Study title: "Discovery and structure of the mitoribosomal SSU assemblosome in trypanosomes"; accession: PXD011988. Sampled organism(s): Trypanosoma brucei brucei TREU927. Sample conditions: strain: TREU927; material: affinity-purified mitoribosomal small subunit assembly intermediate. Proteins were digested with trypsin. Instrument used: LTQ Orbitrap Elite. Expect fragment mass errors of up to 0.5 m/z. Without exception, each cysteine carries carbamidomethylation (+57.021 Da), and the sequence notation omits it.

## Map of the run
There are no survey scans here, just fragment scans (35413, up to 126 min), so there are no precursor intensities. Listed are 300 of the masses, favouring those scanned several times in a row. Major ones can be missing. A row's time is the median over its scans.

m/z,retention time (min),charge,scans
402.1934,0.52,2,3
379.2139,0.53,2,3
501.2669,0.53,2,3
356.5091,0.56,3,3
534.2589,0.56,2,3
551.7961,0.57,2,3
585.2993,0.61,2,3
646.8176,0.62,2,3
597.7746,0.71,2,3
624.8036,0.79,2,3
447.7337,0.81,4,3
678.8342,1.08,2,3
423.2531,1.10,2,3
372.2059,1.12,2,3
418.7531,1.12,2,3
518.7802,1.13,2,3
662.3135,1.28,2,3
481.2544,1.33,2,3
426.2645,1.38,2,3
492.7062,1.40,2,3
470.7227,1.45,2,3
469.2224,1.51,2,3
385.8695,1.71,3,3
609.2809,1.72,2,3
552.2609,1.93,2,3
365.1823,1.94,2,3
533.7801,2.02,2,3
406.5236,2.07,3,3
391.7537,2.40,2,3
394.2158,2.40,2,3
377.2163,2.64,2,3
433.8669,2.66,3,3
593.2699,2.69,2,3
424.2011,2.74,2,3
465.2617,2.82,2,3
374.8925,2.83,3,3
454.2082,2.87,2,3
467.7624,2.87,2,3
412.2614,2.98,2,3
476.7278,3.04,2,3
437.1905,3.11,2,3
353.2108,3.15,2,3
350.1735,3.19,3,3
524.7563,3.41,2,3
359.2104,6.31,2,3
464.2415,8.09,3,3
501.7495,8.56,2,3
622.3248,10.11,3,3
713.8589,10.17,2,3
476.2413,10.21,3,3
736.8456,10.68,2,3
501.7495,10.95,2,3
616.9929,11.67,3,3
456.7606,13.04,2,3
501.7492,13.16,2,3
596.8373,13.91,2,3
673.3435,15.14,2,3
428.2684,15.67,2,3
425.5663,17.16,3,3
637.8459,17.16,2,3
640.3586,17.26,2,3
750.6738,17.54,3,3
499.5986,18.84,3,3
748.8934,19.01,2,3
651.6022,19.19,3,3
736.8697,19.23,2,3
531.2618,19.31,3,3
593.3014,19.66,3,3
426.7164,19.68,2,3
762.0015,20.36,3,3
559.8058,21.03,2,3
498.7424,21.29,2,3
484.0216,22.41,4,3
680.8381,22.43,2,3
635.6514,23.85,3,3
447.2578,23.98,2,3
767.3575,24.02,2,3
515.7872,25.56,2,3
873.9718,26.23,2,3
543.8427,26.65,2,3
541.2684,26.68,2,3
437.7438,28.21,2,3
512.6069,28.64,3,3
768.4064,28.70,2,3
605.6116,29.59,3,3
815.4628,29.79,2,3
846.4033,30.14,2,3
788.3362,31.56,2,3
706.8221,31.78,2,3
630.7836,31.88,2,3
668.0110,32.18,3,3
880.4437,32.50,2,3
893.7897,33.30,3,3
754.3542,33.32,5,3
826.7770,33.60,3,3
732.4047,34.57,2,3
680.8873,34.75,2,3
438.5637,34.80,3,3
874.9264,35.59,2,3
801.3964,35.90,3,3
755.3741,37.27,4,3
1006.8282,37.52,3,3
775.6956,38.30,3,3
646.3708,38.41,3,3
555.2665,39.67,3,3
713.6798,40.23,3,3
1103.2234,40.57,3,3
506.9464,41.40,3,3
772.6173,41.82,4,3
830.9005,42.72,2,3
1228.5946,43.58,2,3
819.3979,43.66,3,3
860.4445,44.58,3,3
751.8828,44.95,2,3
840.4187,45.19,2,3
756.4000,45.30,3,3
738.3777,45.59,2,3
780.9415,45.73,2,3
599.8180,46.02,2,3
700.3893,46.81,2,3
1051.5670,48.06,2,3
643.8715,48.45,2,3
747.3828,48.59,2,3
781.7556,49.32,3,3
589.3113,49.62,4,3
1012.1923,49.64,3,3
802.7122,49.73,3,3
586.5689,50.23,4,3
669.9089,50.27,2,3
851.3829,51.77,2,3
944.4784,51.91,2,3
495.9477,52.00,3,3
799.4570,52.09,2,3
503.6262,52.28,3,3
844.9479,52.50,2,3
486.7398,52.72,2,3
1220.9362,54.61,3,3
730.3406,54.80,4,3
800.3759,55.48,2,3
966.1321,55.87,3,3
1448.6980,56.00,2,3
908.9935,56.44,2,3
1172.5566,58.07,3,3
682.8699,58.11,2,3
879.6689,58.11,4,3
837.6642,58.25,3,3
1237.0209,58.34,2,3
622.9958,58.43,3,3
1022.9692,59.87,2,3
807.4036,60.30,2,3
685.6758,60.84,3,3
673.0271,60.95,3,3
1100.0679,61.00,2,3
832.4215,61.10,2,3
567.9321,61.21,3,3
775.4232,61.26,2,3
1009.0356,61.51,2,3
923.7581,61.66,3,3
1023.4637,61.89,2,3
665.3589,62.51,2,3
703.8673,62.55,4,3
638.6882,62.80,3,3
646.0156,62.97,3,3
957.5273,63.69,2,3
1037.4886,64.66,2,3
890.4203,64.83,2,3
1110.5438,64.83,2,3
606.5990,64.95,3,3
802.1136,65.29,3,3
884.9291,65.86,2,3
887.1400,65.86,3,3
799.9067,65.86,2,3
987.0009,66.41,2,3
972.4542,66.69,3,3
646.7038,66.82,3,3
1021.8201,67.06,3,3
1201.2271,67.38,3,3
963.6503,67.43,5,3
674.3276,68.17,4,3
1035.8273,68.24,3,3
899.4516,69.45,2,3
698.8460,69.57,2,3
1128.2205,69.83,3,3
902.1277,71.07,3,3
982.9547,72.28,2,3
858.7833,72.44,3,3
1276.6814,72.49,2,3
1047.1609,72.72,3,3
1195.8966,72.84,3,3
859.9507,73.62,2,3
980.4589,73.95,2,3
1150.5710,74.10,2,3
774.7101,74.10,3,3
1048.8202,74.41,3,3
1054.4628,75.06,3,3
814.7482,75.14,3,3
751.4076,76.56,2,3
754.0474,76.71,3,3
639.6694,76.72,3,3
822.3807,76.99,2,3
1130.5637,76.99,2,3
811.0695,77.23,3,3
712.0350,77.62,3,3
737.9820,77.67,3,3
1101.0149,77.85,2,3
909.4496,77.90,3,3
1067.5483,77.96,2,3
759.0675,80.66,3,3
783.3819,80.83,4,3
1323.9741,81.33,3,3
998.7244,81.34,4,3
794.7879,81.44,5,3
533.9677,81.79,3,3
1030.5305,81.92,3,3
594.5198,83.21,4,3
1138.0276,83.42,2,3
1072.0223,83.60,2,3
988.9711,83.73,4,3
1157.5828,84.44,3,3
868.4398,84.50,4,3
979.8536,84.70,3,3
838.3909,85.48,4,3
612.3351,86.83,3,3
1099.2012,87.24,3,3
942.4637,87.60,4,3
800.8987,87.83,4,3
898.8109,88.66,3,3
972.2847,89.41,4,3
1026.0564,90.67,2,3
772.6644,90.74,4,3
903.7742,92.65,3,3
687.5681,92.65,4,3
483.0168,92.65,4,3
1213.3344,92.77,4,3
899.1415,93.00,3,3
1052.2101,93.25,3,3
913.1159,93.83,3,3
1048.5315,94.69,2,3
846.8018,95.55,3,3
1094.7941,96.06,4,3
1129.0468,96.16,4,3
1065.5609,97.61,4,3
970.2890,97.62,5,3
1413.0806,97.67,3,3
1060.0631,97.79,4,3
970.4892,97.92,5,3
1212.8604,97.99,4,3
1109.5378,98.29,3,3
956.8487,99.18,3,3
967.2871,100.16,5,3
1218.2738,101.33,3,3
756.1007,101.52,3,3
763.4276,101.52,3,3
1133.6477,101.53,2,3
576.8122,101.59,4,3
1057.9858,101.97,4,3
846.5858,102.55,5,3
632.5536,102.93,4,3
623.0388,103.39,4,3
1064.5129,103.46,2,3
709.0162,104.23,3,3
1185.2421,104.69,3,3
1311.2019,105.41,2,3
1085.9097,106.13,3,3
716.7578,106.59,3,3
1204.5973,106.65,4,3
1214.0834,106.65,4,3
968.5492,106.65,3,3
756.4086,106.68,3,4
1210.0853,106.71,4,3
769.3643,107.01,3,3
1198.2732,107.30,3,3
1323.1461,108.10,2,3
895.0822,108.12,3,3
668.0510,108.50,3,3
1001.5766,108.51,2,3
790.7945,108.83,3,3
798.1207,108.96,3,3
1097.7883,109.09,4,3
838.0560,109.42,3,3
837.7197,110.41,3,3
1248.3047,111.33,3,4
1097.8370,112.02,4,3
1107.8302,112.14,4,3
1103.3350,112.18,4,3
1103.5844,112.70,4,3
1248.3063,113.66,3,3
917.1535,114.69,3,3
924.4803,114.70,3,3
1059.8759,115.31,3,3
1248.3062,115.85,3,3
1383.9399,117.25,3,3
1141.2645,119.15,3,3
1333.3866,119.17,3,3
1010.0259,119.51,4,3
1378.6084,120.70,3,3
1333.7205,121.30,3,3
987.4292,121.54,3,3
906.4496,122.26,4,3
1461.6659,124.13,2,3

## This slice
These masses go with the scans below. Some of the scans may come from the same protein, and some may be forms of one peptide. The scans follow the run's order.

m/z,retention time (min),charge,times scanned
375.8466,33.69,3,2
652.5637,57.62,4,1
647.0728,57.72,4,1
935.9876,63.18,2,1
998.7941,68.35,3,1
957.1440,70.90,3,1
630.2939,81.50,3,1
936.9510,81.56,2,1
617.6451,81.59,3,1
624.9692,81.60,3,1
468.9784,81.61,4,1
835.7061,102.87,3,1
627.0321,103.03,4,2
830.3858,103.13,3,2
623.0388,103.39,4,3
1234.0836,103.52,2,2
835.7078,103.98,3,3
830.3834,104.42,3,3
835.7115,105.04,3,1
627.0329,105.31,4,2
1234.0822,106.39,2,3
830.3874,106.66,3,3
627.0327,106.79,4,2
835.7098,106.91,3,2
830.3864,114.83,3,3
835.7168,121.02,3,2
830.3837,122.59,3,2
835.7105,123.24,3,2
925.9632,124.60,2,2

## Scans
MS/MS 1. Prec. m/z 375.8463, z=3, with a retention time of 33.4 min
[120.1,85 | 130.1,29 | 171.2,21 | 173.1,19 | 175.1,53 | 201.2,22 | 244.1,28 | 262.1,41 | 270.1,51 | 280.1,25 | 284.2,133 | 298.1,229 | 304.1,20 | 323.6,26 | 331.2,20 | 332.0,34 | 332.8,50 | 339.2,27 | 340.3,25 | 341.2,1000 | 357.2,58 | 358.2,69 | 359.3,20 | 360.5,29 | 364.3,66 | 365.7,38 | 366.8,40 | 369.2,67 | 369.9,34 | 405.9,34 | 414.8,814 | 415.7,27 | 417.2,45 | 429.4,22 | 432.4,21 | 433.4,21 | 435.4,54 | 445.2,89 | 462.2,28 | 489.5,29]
Candidate: unknown

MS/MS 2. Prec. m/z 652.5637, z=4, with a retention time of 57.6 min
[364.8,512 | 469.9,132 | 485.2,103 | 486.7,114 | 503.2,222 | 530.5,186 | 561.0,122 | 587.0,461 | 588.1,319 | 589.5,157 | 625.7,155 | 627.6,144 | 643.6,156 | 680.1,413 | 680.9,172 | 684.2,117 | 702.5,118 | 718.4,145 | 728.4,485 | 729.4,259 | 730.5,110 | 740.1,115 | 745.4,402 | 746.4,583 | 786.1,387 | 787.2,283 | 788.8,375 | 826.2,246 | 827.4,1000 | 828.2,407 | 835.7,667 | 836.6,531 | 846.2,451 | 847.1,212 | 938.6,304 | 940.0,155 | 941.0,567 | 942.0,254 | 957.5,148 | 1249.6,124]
Candidate: no peptide assigned

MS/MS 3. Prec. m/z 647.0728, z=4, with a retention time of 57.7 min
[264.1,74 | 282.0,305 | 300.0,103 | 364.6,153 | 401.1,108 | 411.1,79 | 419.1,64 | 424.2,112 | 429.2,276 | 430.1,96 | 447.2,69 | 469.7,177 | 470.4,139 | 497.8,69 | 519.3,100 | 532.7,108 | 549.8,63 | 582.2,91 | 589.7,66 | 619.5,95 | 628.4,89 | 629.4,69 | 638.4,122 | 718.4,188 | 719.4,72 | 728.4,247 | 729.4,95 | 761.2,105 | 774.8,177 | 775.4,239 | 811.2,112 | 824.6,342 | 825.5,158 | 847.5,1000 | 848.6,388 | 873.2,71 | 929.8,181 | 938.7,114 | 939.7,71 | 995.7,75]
Candidate: AGDEGERLEYEWIVPLPQQAER
Chance of being right: 0.90
Source protein: RESC1/2 CYTH-like domain-containing protein (28H13.250, Q586X1)
Fragment annotation: y8(2+) = 469.7 | y9(2+) = 519.3 | b12(2+) = 718.4 | y6 = 728.4 | y6 M+1 = 729.4 | b13(2+) = 774.8 | b14(2+) = 824.6 | b15(2+) = 873.2 | b16(2+) = 929.8 | y8 = 938.7 | y8 M+1 = 939.7

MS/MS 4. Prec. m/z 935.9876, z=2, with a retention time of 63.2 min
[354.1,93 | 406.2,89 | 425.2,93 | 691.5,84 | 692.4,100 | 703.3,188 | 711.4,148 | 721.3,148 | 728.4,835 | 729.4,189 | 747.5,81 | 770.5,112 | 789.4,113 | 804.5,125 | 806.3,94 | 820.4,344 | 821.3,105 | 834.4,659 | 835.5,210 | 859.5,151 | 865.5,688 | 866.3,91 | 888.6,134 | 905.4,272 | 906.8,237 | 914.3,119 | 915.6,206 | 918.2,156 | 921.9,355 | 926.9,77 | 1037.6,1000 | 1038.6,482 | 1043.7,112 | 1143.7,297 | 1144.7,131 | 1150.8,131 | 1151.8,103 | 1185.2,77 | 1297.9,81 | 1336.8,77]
Candidate: LEYEWIVPLPQQAER
Chance of being right: 0.90
Source protein: RESC1/2 CYTH-like domain-containing protein (28H13.250, Q586X1)
Fragment annotation: b3 = 406.2 | b5-H2O = 703.3 | y6-NH3 = 711.4 | b5 = 721.3 | y6 = 728.4 | y6 M+1 = 729.4 | b6 = 834.4 | b6 M+1 = 835.5 | a7 = 905.4 | prec-H2O(2+) = 926.9 | y9 = 1037.6 | y9 M+1 = 1038.6 | b9 = 1143.7 | b9 M+1 = 1144.7 | y10 = 1150.8 | y10 M+1 = 1151.8 | y11 = 1336.8

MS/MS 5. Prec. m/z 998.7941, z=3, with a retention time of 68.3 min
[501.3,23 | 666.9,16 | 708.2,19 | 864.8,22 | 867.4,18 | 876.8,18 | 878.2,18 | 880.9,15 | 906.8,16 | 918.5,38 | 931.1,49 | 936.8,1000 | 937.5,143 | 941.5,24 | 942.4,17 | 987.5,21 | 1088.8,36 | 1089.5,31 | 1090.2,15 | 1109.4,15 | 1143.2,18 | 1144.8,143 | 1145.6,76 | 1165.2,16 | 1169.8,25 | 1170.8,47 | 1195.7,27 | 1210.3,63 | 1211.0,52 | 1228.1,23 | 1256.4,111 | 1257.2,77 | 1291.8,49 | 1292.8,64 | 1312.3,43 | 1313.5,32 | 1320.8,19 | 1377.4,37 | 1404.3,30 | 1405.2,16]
Candidate: no peptide assigned

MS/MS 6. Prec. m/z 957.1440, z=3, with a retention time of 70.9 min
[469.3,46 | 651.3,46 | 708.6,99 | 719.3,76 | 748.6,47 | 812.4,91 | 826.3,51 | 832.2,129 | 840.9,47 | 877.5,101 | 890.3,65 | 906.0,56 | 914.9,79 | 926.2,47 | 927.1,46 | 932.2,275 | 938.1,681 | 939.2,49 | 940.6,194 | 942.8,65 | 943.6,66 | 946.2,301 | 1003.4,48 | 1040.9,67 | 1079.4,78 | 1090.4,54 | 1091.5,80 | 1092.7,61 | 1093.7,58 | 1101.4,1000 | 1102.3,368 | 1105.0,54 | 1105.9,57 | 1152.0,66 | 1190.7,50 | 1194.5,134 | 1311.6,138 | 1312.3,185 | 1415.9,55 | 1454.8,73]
Candidate: unidentified

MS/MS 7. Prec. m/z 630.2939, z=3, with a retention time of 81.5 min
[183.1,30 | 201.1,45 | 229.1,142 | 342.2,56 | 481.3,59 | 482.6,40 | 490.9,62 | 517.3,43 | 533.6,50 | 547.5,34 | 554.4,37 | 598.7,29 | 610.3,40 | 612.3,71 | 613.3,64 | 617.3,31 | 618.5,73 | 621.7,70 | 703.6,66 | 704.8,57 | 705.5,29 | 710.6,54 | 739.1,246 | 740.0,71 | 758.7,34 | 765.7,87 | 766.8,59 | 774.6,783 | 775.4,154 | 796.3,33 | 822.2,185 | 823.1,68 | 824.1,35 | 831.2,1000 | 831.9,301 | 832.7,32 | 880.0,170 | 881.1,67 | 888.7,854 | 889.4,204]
Candidate: IDIAALTDELWEYGNK with a calcium ion in place of two protons (+37.947 Da); the site is not settled
Chance of being right: 0.90
Source protein: RESC1/2 CYTH-like domain-containing protein (28H13.250, Q586X1)
Fragment annotation: a2 = 201.1 | b2 = 229.1 | b3 = 342.2 | y4 = 481.3 | b9(2+) = 490.9 | b10(2+) = 547.5 | y5 = 610.3 | y12(2+) = 739.1 | y13-H2O(2+) or y13-NH3(2+) = 765.7 | y13(2+) = 774.6 | y6 = 796.3 | y14-H2O(2+) = 822.2 | y14(2+) = 831.2 | y15(2+) = 888.7

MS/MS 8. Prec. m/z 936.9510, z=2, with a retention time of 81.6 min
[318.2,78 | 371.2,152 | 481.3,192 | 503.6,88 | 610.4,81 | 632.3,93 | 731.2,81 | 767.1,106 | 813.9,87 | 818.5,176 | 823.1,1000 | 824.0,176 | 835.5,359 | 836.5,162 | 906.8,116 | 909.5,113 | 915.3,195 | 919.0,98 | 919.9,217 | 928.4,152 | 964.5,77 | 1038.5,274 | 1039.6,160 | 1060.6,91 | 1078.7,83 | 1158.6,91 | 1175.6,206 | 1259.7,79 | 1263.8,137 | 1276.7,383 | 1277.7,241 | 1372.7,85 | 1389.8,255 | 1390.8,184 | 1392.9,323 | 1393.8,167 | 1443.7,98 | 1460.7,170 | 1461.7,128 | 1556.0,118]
Against scan 7, the neutral mass is about 15.97 Da lighter. Shared peaks include scan 7's y4 and y5. Moved by the same mass, divided by the ion's charge: scan 7's y12(2+) to 731.2, y14(2+) to 823.1.
Candidate: IDIAALTDELWEYGNK plus a sodium ion in place of a proton (+21.982 Da), site not determined
Chance of being right: 0.90
Source protein: RESC1/2 CYTH-like domain-containing protein (28H13.250, Q586X1)
Fragment annotation: y3 = 318.2 | y4 = 481.3 | y5 = 610.4 | y12(2+) = 731.2 | y14(2+) = 823.1 | b8 = 835.5 | b8 M+1 = 836.5 | y7 = 909.5 | b9 = 964.5 | y8 = 1038.5 | y8 M+1 = 1039.6 | y9-NH3 = 1158.6 | y9 = 1175.6 | y10-NH3 = 1259.7 | b11 = 1263.8 | y10 = 1276.7 | y10 M+1 = 1277.7 | y11-NH3 = 1372.7 | y11 = 1389.8 | y11 M+1 = 1390.8 | b12 = 1392.9 | b12 M+1 = 1393.8 | y12-NH3 = 1443.7 | y12 = 1460.7 | y12 M+1 = 1461.7

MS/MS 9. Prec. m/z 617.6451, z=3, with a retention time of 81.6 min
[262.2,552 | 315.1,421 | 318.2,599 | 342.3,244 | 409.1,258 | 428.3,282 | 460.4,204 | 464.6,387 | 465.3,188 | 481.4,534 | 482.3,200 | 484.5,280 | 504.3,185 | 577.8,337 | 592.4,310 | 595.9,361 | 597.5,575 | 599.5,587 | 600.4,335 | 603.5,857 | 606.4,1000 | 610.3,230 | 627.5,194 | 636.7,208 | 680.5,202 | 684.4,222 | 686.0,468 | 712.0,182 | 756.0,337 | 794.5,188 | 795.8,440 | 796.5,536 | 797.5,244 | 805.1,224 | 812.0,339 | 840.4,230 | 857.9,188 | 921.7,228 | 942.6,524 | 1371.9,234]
Compared with scan 8, the neutral mass is about 21.97 Da lighter. Shared peaks include that scan's y3, y4 and y5. Moved by the same mass, divided by the ion's charge: scan 8's b9 to 942.6, y14(2+) to 812.0.
Candidate: IDIAALTDELWEYGNK
Chance of being right: 0.99
Source protein: RESC1/2 CYTH-like domain-containing protein (28H13.250, Q586X1)
Fragment annotation: y3 = 318.2 | b3 = 342.3 | y4 = 481.4 | y4 M+1 = 482.3 | b5 = 484.5 | b6 = 597.5 | y5 = 610.3 | b7-H2O = 680.5 | y11(2+) = 684.4 | b12(2+) = 686.0 | b14(2+) = 795.8 | y6 = 796.5 | y6 M+1 = 797.5 | y14(2+) = 812.0 | b9 = 942.6

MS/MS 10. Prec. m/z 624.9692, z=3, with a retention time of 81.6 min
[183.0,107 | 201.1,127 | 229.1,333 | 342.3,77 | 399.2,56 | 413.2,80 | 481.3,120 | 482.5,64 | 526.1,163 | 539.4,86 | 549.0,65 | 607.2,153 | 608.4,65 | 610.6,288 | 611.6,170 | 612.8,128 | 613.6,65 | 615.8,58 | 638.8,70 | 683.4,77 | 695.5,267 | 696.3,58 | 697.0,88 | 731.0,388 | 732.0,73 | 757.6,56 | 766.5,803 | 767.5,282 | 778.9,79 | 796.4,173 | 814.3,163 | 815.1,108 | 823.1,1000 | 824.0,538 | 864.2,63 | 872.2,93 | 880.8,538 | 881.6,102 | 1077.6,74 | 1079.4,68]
Same neutral mass as scan 8, in a different charge state and at about the same time. Recurring here: that scan's y4, y5, y12(2+) and y14(2+).
Candidate: IDIAALTDELWEYGNK with a sodium ion in place of a proton (+21.982 Da); the site is not settled
Chance of being right: 0.90
Source protein: RESC1/2 CYTH-like domain-containing protein (28H13.250, Q586X1)
Fragment annotation: a2 = 201.1 | b2 = 229.1 | b3 = 342.3 | b4 = 413.2 | y4 = 481.3 | b10(2+) = 539.4 | y5 = 610.6 | y10(2+) = 638.8 | y11(2+) = 695.5 | b12(2+) = 697.0 | y12(2+) = 731.0 | y13(2+) = 766.5 | y6 = 796.4 | y14-H2O(2+) or y14-NH3(2+) = 814.3 | y14(2+) = 823.1 | b15(2+) = 864.2 | y15(2+) = 880.8 | b10 = 1077.6

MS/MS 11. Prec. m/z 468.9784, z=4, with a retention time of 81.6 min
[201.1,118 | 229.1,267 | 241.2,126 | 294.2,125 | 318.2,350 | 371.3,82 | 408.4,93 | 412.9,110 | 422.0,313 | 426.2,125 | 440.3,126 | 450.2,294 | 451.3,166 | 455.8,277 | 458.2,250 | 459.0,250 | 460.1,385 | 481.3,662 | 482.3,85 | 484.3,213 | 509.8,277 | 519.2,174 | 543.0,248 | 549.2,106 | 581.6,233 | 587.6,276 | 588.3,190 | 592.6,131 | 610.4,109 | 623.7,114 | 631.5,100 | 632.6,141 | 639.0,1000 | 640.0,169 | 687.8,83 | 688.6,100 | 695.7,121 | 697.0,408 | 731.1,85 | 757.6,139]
Same neutral mass as scan 10, in a different charge state and at about the same time. Recurring here: that scan's b2, b12(2+), y4, y5, y10(2+) and y12(2+).
Candidate: IDIAALTDELWEYGNK with a sodium ion in place of a proton (+21.982 Da) (unlocalised)
Chance of being right: 0.90
Source protein: RESC1/2 CYTH-like domain-containing protein (28H13.250, Q586X1)
Fragment annotation: a2 = 201.1 | b2 = 229.1 | y4(2+) = 241.2 | y3 = 318.2 | y4 = 481.3 | y4 M+1 = 482.3 | b5 = 484.3 | y9(2+) = 588.3 | y5 = 610.4 | b11(2+) = 632.6 | y10(2+) = 639.0 | b12(2+) = 697.0 | y12(2+) = 731.1

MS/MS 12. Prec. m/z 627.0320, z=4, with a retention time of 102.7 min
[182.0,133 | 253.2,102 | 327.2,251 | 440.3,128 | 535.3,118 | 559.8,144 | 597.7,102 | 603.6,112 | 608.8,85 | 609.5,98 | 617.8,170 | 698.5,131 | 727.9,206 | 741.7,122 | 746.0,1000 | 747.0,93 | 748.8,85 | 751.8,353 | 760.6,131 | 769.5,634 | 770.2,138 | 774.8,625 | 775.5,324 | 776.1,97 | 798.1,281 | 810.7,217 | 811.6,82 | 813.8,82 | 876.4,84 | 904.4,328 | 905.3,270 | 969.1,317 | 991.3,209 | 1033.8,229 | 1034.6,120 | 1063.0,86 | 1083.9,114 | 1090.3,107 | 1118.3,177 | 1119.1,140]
Candidate: LAAALEEGMEELMVHTMTAVSAY + a calcium ion in place of two protons (+37.947 Da) (site open)
Chance of being right: 0.40
Source protein: RESC1/2 CYTH-like domain-containing protein (28H13.250, Q586X1), if the peptide is right
Fragment annotation: y1 = 182.0 | y2 = 253.2 | b4 = 327.2 | b5 = 440.3 | b7 = 698.5 | y13(2+) = 746.0 | y14(2+) = 810.7 | y16(2+) = 904.4 | y17(2+) = 969.1 | y18(2+) or b19(2+) = 1033.8 | b20(2+) = 1083.9 | y19(2+) = 1090.3 | b21-H2O(2+) = 1118.3

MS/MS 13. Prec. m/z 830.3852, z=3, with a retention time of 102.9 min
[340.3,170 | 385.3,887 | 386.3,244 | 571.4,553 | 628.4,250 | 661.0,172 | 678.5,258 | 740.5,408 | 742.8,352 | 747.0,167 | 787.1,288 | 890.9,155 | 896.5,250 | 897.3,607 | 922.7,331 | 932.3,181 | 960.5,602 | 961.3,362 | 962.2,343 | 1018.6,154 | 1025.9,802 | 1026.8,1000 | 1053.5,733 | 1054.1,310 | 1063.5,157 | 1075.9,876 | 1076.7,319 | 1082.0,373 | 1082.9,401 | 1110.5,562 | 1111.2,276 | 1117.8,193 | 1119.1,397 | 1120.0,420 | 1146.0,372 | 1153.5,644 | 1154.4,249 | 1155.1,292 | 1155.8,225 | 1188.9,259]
Candidate: LAAALEEGMEELMVHTMTAVSAY with a sodium ion in place of a proton (+21.982 Da) (unlocalised)
Chance of being right: 0.90
Source protein: RESC1/2 CYTH-like domain-containing protein (28H13.250, Q586X1)
Fragment annotation: y3 = 340.3 | y16(2+) = 896.5 | b19(2+) or y18(2+) = 1025.9 | b20(2+) = 1075.9 | y19(2+) = 1082.0 | y20(2+) = 1117.8 | b21(2+) = 1119.1 | y21(2+) = 1153.5 | y22(2+) = 1188.9

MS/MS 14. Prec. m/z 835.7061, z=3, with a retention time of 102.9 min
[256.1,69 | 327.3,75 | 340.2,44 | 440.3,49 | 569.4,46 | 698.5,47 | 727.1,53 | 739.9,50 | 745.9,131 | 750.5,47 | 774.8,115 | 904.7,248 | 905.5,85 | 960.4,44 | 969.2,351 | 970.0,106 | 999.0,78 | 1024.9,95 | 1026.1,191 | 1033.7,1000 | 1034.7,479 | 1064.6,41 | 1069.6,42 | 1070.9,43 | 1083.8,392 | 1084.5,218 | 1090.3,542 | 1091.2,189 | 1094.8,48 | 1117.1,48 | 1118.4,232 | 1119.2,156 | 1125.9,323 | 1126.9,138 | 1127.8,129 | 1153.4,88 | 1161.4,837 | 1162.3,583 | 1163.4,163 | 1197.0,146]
Against scan 13, this peptide measures about 15.96 Da heavier. Shared peaks include scan 13's y3. Shifted by that mass, divided by the ion's charge: scan 13's b20(2+) to 1083.8, y16(2+) to 904.7, y19(2+) to 1090.3, y20(2+) to 1125.9, y21(2+) to 1161.4.
Candidate: LAAALEEGMEELMVHTMTAVSAY with a calcium ion in place of two protons (+37.947 Da) (unlocalised)
Chance of being right: 0.90
Source protein: RESC1/2 CYTH-like domain-containing protein (28H13.250, Q586X1)
Fragment annotation: b3 = 256.1 | b4 = 327.3 | y3 = 340.2 | b5 = 440.3 | b6 = 569.4 | b7 = 698.5 | y13(2+) = 745.9 | y16(2+) = 904.7 | y17(2+) = 969.2 | y18(2+) = 1033.7 | b20(2+) = 1083.8 | y19(2+) = 1090.3 | b21-H2O(2+) or b21-NH3(2+) = 1118.4 | y20(2+) = 1125.9 | b22-H2O(2+) = 1153.4 | y21(2+) = 1161.4 | y22(2+) = 1197.0

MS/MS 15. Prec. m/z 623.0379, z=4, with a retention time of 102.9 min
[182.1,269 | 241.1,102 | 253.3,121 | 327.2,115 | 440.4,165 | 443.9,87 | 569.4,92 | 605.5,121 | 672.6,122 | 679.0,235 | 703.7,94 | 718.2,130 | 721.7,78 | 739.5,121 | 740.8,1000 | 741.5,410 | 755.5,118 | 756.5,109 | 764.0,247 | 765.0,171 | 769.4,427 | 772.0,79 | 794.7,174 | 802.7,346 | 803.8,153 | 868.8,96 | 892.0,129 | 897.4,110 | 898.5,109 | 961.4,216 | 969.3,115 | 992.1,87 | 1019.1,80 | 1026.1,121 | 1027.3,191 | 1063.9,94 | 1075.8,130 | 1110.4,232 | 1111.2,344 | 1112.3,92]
Candidate: LAAALEEGMEELMVHTMTAVSAY with a sodium ion in place of a proton (+21.982 Da) (unlocalised)
Chance of being right: 0.40
Source protein: RESC1/2 CYTH-like domain-containing protein (28H13.250, Q586X1), if the peptide is right
Fragment annotation: y1 = 182.1 | y2 = 253.3 | b4 = 327.2 | b5 = 440.4 | b9(2+) = 443.9 | b6 = 569.4 | b8 or b14(2+) = 755.5 | y14(2+) = 802.7 | y17(2+) = 961.4 | b20(2+) = 1075.8

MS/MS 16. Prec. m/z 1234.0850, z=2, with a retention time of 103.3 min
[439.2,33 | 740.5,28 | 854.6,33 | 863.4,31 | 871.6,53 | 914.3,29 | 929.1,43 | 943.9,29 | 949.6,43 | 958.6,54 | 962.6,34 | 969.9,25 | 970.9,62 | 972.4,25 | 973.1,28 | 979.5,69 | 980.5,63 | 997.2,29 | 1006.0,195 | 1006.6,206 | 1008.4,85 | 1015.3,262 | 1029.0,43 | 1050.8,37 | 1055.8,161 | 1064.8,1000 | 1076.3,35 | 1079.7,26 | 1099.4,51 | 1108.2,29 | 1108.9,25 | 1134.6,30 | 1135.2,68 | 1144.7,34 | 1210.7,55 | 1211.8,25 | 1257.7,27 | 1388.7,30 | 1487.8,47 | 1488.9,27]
Candidate: LAAALEEGMEELMVHTMTAVSAY
Chance of being right: 0.99
Source protein: RESC1/2 CYTH-like domain-containing protein (28H13.250, Q586X1)
Fragment annotation: y4 = 439.2 | y9-H2O = 962.6 | y9 = 980.5 | b19(2+) = 1015.3 | b20-H2O(2+) = 1055.8 | b20(2+) = 1064.8 | y10 = 1079.7 | b11 = 1144.7 | y11 = 1210.7 | y11 M+1 = 1211.8 | b12 = 1257.7 | b13 = 1388.7 | b14 = 1487.8 | b14 M+1 = 1488.9

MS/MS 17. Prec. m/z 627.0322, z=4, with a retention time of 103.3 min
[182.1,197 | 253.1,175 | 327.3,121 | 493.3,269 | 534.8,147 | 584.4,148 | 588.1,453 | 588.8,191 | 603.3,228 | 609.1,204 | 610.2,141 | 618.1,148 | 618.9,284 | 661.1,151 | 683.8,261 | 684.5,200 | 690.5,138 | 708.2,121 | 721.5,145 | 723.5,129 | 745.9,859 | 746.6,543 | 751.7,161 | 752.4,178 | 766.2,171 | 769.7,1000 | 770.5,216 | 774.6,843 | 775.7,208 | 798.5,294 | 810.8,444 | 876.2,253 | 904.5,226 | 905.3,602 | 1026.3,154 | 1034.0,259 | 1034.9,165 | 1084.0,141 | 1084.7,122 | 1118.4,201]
Candidate: LAAALEEGMEELMVHTMTAVSAY plus a potassium ion in place of a proton (+37.956 Da), site not determined
Chance of being right: 0.40
Source protein: RESC1/2 CYTH-like domain-containing protein (28H13.250, Q586X1), if the peptide is right
Fragment annotation: y1 = 182.1 | y2 = 253.1 | b4 = 327.3 | y13(2+) = 745.9 | y14(2+) = 810.8 | y15(2+) = 876.2 | y16(2+) = 904.5

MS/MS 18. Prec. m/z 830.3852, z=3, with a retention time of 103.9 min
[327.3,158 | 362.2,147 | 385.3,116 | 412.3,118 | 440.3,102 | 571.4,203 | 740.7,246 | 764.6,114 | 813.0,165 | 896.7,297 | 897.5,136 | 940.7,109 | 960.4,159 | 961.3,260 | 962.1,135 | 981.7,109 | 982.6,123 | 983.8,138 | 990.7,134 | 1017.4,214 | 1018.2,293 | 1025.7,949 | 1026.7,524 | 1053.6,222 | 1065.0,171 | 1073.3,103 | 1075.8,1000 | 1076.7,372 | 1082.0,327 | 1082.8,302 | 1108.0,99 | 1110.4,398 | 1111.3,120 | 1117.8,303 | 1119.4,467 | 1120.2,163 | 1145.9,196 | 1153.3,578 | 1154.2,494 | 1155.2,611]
Candidate: no peptide assigned

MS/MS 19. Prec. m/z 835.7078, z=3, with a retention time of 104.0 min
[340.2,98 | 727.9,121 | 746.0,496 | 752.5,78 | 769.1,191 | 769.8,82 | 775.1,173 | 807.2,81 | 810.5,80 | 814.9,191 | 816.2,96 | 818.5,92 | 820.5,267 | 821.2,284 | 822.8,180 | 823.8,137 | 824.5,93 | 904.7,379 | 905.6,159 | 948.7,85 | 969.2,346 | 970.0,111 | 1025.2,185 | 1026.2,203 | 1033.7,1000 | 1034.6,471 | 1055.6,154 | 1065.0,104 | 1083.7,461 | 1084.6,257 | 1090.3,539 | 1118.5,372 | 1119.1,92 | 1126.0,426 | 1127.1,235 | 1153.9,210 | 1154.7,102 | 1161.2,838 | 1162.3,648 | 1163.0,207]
Candidate: LAAALEEGMEELMVHTMTAVSAY with a potassium ion in place of a proton (+37.956 Da) (unlocalised)
Chance of being right: 0.40
Source protein: RESC1/2 CYTH-like domain-containing protein (28H13.250, Q586X1), if the peptide is right
Fragment annotation: y3 = 340.2 | y13(2+) = 746.0 | y14(2+) = 810.5 | b15-H2O(2+) = 822.8 | y16(2+) = 904.7 | y17(2+) = 969.2 | b19-H2O(2+) = 1025.2 | y18(2+) = 1033.7 | b20(2+) = 1083.7 | y19(2+) = 1090.3 | y21(2+) = 1161.2

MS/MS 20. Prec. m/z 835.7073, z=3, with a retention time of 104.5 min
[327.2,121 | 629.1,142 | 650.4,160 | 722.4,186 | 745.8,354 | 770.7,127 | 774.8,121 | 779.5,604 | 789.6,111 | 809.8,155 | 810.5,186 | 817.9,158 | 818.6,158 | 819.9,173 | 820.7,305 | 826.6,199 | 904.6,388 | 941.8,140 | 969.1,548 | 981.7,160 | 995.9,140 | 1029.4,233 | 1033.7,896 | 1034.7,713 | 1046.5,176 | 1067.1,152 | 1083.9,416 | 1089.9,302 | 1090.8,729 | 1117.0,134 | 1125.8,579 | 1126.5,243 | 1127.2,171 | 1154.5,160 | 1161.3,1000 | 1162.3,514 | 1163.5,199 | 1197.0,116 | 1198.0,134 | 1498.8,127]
The same precursor as scan 14, but 2 min later. A modification may sit on another residue here, which would move the fragments between the two sites. Shared peaks include that scan's y13(2+), y16(2+), y17(2+), y18(2+), y19(2+), y20(2+), y21(2+) and y22(2+).
Candidate: LAAALEEGMEELMVHTMTAVSAY with a potassium ion in place of a proton (+37.956 Da) (unlocalised)
Chance of being right: 0.90
Source protein: RESC1/2 CYTH-like domain-containing protein (28H13.250, Q586X1)
Fragment annotation: b4 = 327.2 | y13(2+) = 745.8 | y14(2+) = 810.5 | y16(2+) = 904.6 | y17(2+) = 969.1 | y18(2+) = 1033.7 | b20(2+) = 1083.9 | y19(2+) = 1089.9 | y20(2+) = 1125.8 | y21(2+) = 1161.3 | y22(2+) = 1197.0

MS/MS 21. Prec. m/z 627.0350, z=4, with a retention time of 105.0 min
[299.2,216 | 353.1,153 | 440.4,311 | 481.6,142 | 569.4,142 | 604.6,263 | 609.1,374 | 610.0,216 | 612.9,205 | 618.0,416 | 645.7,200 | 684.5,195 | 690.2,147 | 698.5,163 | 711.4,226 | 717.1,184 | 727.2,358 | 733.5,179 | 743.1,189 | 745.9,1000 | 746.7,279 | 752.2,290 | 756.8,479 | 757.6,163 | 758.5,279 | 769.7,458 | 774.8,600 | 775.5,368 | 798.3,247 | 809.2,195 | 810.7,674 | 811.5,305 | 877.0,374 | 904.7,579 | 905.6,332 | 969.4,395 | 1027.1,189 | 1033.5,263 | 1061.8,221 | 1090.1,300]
Candidate: no reliable match

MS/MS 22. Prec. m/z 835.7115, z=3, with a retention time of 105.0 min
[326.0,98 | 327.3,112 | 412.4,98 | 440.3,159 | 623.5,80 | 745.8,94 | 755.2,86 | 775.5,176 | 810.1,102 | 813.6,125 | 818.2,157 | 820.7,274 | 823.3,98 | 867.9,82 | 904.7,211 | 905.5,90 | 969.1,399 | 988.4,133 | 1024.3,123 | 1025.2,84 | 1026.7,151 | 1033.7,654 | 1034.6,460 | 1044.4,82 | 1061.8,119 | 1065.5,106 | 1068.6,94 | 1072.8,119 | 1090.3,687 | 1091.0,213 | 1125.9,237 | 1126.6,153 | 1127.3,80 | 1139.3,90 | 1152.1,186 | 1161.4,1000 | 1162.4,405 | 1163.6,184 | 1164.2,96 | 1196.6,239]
Candidate: LAAALEEGMEELM[+15.9949]VHTMTAVSAY, carrying a sodium ion in place of a proton (+21.982 Da) at an undetermined site
Chance of being right: 0.45
Alternatives: LAAALEEGMEELMVHTM[+15.9949]TAVSAY + a sodium ion in place of a proton (+21.982 Da) (site open) (0.30); LAAALEEGM[+15.9949]EELMVHTMTAVSAY, carrying a sodium ion in place of a proton (+21.982 Da) at an undetermined site (0.15)
These differ only in where the modification sits.
Source protein: RESC1/2 CYTH-like domain-containing protein (28H13.250, Q586X1)
Fragment annotation (best match): b4 = 327.3 | b5 = 440.3 | y13(2+) = 745.8 | y16(2+) = 904.7 | y17(2+) = 969.1 | y18(2+) = 1033.7 | y19(2+) = 1090.3 | y20(2+) = 1125.9 | b21(2+) = 1127.3 | y21-H2O(2+) = 1152.1 | y21(2+) = 1161.4 | y22(2+) = 1196.6

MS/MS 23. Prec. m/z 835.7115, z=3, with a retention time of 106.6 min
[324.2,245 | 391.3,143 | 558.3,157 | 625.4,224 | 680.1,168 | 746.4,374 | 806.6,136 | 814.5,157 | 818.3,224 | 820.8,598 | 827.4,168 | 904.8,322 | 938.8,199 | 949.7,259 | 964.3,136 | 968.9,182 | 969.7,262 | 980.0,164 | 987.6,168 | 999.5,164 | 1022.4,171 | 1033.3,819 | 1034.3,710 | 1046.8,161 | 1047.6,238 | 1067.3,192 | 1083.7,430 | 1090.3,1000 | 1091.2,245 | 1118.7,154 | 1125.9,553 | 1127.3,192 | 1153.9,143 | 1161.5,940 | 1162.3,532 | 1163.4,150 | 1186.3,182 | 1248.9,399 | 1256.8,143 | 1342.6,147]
Candidate: unassigned

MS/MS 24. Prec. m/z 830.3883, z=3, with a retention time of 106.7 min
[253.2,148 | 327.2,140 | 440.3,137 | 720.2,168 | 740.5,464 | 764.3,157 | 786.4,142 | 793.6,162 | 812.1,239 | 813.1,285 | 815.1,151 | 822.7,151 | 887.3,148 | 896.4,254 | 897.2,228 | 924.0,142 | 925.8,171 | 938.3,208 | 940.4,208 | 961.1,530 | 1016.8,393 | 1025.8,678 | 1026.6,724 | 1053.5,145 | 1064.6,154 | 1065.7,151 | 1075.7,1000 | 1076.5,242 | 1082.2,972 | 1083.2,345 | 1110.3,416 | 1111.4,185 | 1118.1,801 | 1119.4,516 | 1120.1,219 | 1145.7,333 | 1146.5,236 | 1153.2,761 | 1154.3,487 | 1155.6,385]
Candidate: no reliable match

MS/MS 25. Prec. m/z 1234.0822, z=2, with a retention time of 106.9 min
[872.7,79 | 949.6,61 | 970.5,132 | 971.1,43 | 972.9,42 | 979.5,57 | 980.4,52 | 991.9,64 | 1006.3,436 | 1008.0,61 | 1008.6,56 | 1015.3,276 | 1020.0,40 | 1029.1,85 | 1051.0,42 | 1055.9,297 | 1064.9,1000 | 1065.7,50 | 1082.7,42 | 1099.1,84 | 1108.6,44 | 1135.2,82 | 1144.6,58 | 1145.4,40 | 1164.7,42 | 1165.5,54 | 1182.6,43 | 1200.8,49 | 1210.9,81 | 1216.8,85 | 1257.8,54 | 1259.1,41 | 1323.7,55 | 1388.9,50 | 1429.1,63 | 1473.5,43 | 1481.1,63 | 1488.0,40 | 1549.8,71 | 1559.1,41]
The same precursor as scan 16, but 4 min later. Recurring here: that scan's b11, b12, b13, b20(2+) and y11.
Candidate: LAAALEEGMEELMVHTMTAVSAY
Chance of being right: 0.90
Source protein: RESC1/2 CYTH-like domain-containing protein (28H13.250, Q586X1)
Fragment annotation: b19-H2O(2+) = 1006.3 | b10 or b19(2+) = 1015.3 | b20-H2O(2+) = 1055.9 | b20(2+) = 1064.9 | b21-H2O(2+) = 1099.1 | b11 = 1144.6 | y11 = 1210.9 | b12 = 1257.8 | y12 = 1323.7 | b13 = 1388.9

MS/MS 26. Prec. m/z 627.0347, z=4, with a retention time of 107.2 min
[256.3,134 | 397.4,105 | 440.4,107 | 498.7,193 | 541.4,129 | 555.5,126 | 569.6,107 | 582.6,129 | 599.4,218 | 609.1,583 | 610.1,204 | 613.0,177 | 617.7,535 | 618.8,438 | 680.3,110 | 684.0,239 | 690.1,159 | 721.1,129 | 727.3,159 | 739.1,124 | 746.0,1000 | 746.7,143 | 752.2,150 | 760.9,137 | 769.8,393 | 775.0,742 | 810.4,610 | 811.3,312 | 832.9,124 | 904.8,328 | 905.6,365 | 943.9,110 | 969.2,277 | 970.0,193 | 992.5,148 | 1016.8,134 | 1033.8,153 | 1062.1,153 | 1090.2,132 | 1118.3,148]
Candidate: LAAALEEGMEELMVHTM[+15.9949]TAVSAY and a sodium ion in place of a proton (+21.982 Da), position not fixed by the fragments
Chance of being right: 0.30
Alternatives: LAAALEEGMEELM[+15.9949]VHTMTAVSAY, carrying a sodium ion in place of a proton (+21.982 Da) at an undetermined site (0.05)
These differ only in where the modification sits.
Source protein: RESC1/2 CYTH-like domain-containing protein (28H13.250, Q586X1), if the peptide is right
Fragment annotation (best match): b3 = 256.3 | b5 = 440.4 | y9(2+) = 498.7 | a6 = 541.4 | b7-H2O = 680.3 | y13(2+) = 746.0 | y14(2+) = 810.4 | y16(2+) = 904.8 | y17(2+) = 969.2 | y18(2+) or b19(2+) = 1033.8 | y19(2+) = 1090.2 | b21-H2O(2+) = 1118.3

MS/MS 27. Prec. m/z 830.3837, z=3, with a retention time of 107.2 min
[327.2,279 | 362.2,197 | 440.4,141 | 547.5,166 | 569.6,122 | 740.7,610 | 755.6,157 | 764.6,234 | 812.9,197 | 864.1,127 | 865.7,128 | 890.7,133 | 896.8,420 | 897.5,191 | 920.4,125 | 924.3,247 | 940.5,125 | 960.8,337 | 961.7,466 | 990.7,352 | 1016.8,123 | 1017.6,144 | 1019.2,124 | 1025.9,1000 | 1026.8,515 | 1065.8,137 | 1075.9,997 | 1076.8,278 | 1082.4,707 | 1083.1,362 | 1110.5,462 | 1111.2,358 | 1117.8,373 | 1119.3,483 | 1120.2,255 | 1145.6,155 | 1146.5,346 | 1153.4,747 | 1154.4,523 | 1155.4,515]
Candidate: no confident match

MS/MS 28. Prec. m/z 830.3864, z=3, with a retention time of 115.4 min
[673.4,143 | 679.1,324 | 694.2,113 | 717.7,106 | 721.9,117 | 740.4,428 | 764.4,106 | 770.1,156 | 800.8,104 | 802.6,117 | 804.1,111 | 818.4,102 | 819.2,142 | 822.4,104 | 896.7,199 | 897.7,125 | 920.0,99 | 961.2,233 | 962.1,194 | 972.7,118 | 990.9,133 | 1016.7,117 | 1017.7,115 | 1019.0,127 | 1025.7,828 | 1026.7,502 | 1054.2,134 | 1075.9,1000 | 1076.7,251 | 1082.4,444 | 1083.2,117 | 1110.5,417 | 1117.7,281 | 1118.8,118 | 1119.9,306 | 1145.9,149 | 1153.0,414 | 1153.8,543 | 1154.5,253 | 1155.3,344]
Candidate: no reliable match

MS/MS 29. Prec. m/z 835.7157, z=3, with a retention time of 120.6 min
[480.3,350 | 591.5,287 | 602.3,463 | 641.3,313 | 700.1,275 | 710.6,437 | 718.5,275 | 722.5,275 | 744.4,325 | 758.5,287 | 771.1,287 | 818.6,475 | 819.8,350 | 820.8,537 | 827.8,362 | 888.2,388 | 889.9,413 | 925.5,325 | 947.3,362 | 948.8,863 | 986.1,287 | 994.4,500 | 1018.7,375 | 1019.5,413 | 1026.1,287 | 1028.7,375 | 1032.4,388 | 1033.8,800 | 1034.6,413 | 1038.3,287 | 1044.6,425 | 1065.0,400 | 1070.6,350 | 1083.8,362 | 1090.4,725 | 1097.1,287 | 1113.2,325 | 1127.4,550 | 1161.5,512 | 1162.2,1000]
Candidate: no confident match

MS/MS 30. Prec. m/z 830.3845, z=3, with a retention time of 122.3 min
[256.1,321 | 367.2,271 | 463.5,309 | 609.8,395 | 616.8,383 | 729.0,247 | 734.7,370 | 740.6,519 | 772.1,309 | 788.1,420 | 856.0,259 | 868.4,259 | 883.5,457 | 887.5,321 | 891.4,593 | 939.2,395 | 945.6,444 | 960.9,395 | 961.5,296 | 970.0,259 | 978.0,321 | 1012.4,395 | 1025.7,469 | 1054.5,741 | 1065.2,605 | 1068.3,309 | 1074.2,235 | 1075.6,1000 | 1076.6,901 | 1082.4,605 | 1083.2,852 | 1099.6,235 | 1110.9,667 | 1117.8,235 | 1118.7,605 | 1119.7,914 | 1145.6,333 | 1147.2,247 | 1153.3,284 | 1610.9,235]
Candidate: LAAALEEGMEELMVHTMTAVSAY with a sodium ion in place of a proton (+21.982 Da); the site is not settled
Chance of being right: 0.40
Source protein: RESC1/2 CYTH-like domain-containing protein (28H13.250, Q586X1), if the peptide is right
Fragment annotation: b3 = 256.1 | y17(2+) = 960.9 | y18(2+) = 1025.7 | b20(2+) = 1075.6 | y19(2+) = 1082.4 | y20(2+) = 1117.8 | b22-H2O(2+) = 1145.6 | y21(2+) = 1153.3

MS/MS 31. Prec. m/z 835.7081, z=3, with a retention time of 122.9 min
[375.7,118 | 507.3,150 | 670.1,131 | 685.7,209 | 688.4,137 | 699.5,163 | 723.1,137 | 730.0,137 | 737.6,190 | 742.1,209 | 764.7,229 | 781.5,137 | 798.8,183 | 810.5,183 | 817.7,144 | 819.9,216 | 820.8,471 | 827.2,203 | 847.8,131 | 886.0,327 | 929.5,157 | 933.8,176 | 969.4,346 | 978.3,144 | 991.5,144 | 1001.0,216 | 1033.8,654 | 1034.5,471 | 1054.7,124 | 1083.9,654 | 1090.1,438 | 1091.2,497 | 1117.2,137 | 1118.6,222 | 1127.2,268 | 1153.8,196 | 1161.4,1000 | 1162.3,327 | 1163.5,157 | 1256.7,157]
Candidate: LAAALEEGMEELMVHTMTAVSAY with a potassium ion in place of a proton (+37.956 Da) (unlocalised)
Chance of being right: 0.40
Source protein: RESC1/2 CYTH-like domain-containing protein (28H13.250, Q586X1), if the peptide is right
Fragment annotation: y7 = 742.1 | y14(2+) = 810.5 | y17(2+) = 969.4 | y18(2+) or b19(2+) = 1033.8 | b20(2+) = 1083.9 | y19(2+) = 1090.1 | b21(2+) = 1127.2 | b22-H2O(2+) = 1153.8 | y21(2+) = 1161.4

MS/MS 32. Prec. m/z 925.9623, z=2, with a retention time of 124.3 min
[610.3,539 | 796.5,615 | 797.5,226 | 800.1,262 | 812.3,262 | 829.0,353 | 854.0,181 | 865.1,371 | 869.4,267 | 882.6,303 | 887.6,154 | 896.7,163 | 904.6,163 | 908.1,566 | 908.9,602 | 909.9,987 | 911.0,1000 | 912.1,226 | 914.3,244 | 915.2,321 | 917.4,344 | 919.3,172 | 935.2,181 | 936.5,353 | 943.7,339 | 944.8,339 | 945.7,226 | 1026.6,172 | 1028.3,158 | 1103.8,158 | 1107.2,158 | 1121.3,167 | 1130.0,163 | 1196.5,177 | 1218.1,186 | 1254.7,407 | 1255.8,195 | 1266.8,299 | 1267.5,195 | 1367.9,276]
The same neutral mass as scan 9, at another charge, but 43 min later. Recurring here: that scan's y5, y6 and y14(2+).
Candidate: IDIAALTDELWEYGNK
Chance of being right: 0.90
Source protein: RESC1/2 CYTH-like domain-containing protein (28H13.250, Q586X1)
Fragment annotation: y5 = 610.3 | y6 = 796.5 | y6 M+1 = 797.5 | y14(2+) = 812.3 | prec-H2O(2+) = 917.4 | y10 = 1254.7 | y10 M+1 = 1255.8 | y11 = 1367.9

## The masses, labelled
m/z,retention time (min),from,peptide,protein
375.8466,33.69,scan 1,unknown,-
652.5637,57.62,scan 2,unknown,-
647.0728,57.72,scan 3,AGDEGERLEYEWIVPLPQQAER,28H13.250
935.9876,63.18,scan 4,LEYEWIVPLPQQAER,28H13.250
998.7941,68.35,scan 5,unknown,-
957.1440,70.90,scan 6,unknown,-
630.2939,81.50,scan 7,IDIAALTDELWEYGNK with a calcium ion in place of two protons (+37.947 Da); the site is not settled,28H13.250
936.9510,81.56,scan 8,IDIAALTDELWEYGNK with a sodium ion in place of a proton (+21.982 Da); the site is not settled,28H13.250
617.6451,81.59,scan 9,IDIAALTDELWEYGNK,28H13.250
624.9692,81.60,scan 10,IDIAALTDELWEYGNK with a sodium ion in place of a proton (+21.982 Da); the site is not settled,28H13.250
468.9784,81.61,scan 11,"IDIAALTDELWEYGNK and a sodium ion in place of a proton (+21.982 Da), position not fixed by the fragments",28H13.250
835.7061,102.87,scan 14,LAAALEEGMEELMVHTMTAVSAY + a calcium ion in place of two protons (+37.947 Da) (site open),28H13.250
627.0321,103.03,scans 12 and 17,"LAAALEEGMEELMVHTMTAVSAY, carrying a potassium ion in place of a proton (+37.956 Da) at an undetermined site (only a guess)","28H13.250, if the peptide is right"
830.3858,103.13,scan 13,LAAALEEGMEELMVHTMTAVSAY with a sodium ion in place of a proton (+21.982 Da); the site is not settled,28H13.250
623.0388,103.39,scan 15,"LAAALEEGMEELMVHTMTAVSAY and a sodium ion in place of a proton (+21.982 Da), position not fixed by the fragments (only a guess)","28H13.250, if the peptide is right"
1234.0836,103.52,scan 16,LAAALEEGMEELMVHTMTAVSAY,28H13.250
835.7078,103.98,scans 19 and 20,"LAAALEEGMEELMVHTMTAVSAY plus a potassium ion in place of a proton (+37.956 Da), site not determined",28H13.250
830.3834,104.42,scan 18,unknown,-
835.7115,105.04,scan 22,"LAAALEEGMEELM[+15.9949]VHTMTAVSAY plus a sodium ion in place of a proton (+21.982 Da), site not determined (site uncertain)",28H13.250
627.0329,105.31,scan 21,unknown,-
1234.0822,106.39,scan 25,LAAALEEGMEELMVHTMTAVSAY,28H13.250
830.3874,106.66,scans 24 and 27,unknown,-
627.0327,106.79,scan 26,LAAALEEGMEELMVHTM[+15.9949]TAVSAY with a sodium ion in place of a proton (+21.982 Da) (unlocalised) (only a guess),"28H13.250, if the peptide is right"
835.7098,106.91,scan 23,unknown,-
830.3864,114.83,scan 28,unknown,-
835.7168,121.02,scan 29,unknown,-
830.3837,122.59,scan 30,LAAALEEGMEELMVHTMTAVSAY + a sodium ion in place of a proton (+21.982 Da) (site open) (only a guess),"28H13.250, if the peptide is right"
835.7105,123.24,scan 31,LAAALEEGMEELMVHTMTAVSAY + a potassium ion in place of a proton (+37.956 Da) (site open) (only a guess),"28H13.250, if the peptide is right"
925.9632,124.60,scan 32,IDIAALTDELWEYGNK,28H13.250

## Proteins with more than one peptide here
- Scans 3, 4, 7, 8, 9, 10, 11, 13, 14, 16, 20, 22, 25 and 32: 4 peptides of RESC1/2 CYTH-like domain-containing protein (28H13.250, Q586X1). These scans cover residues 432-492 of its 492 residues. Scans 12, 15, 17, 19, 26, 30 and 31 may belong here too.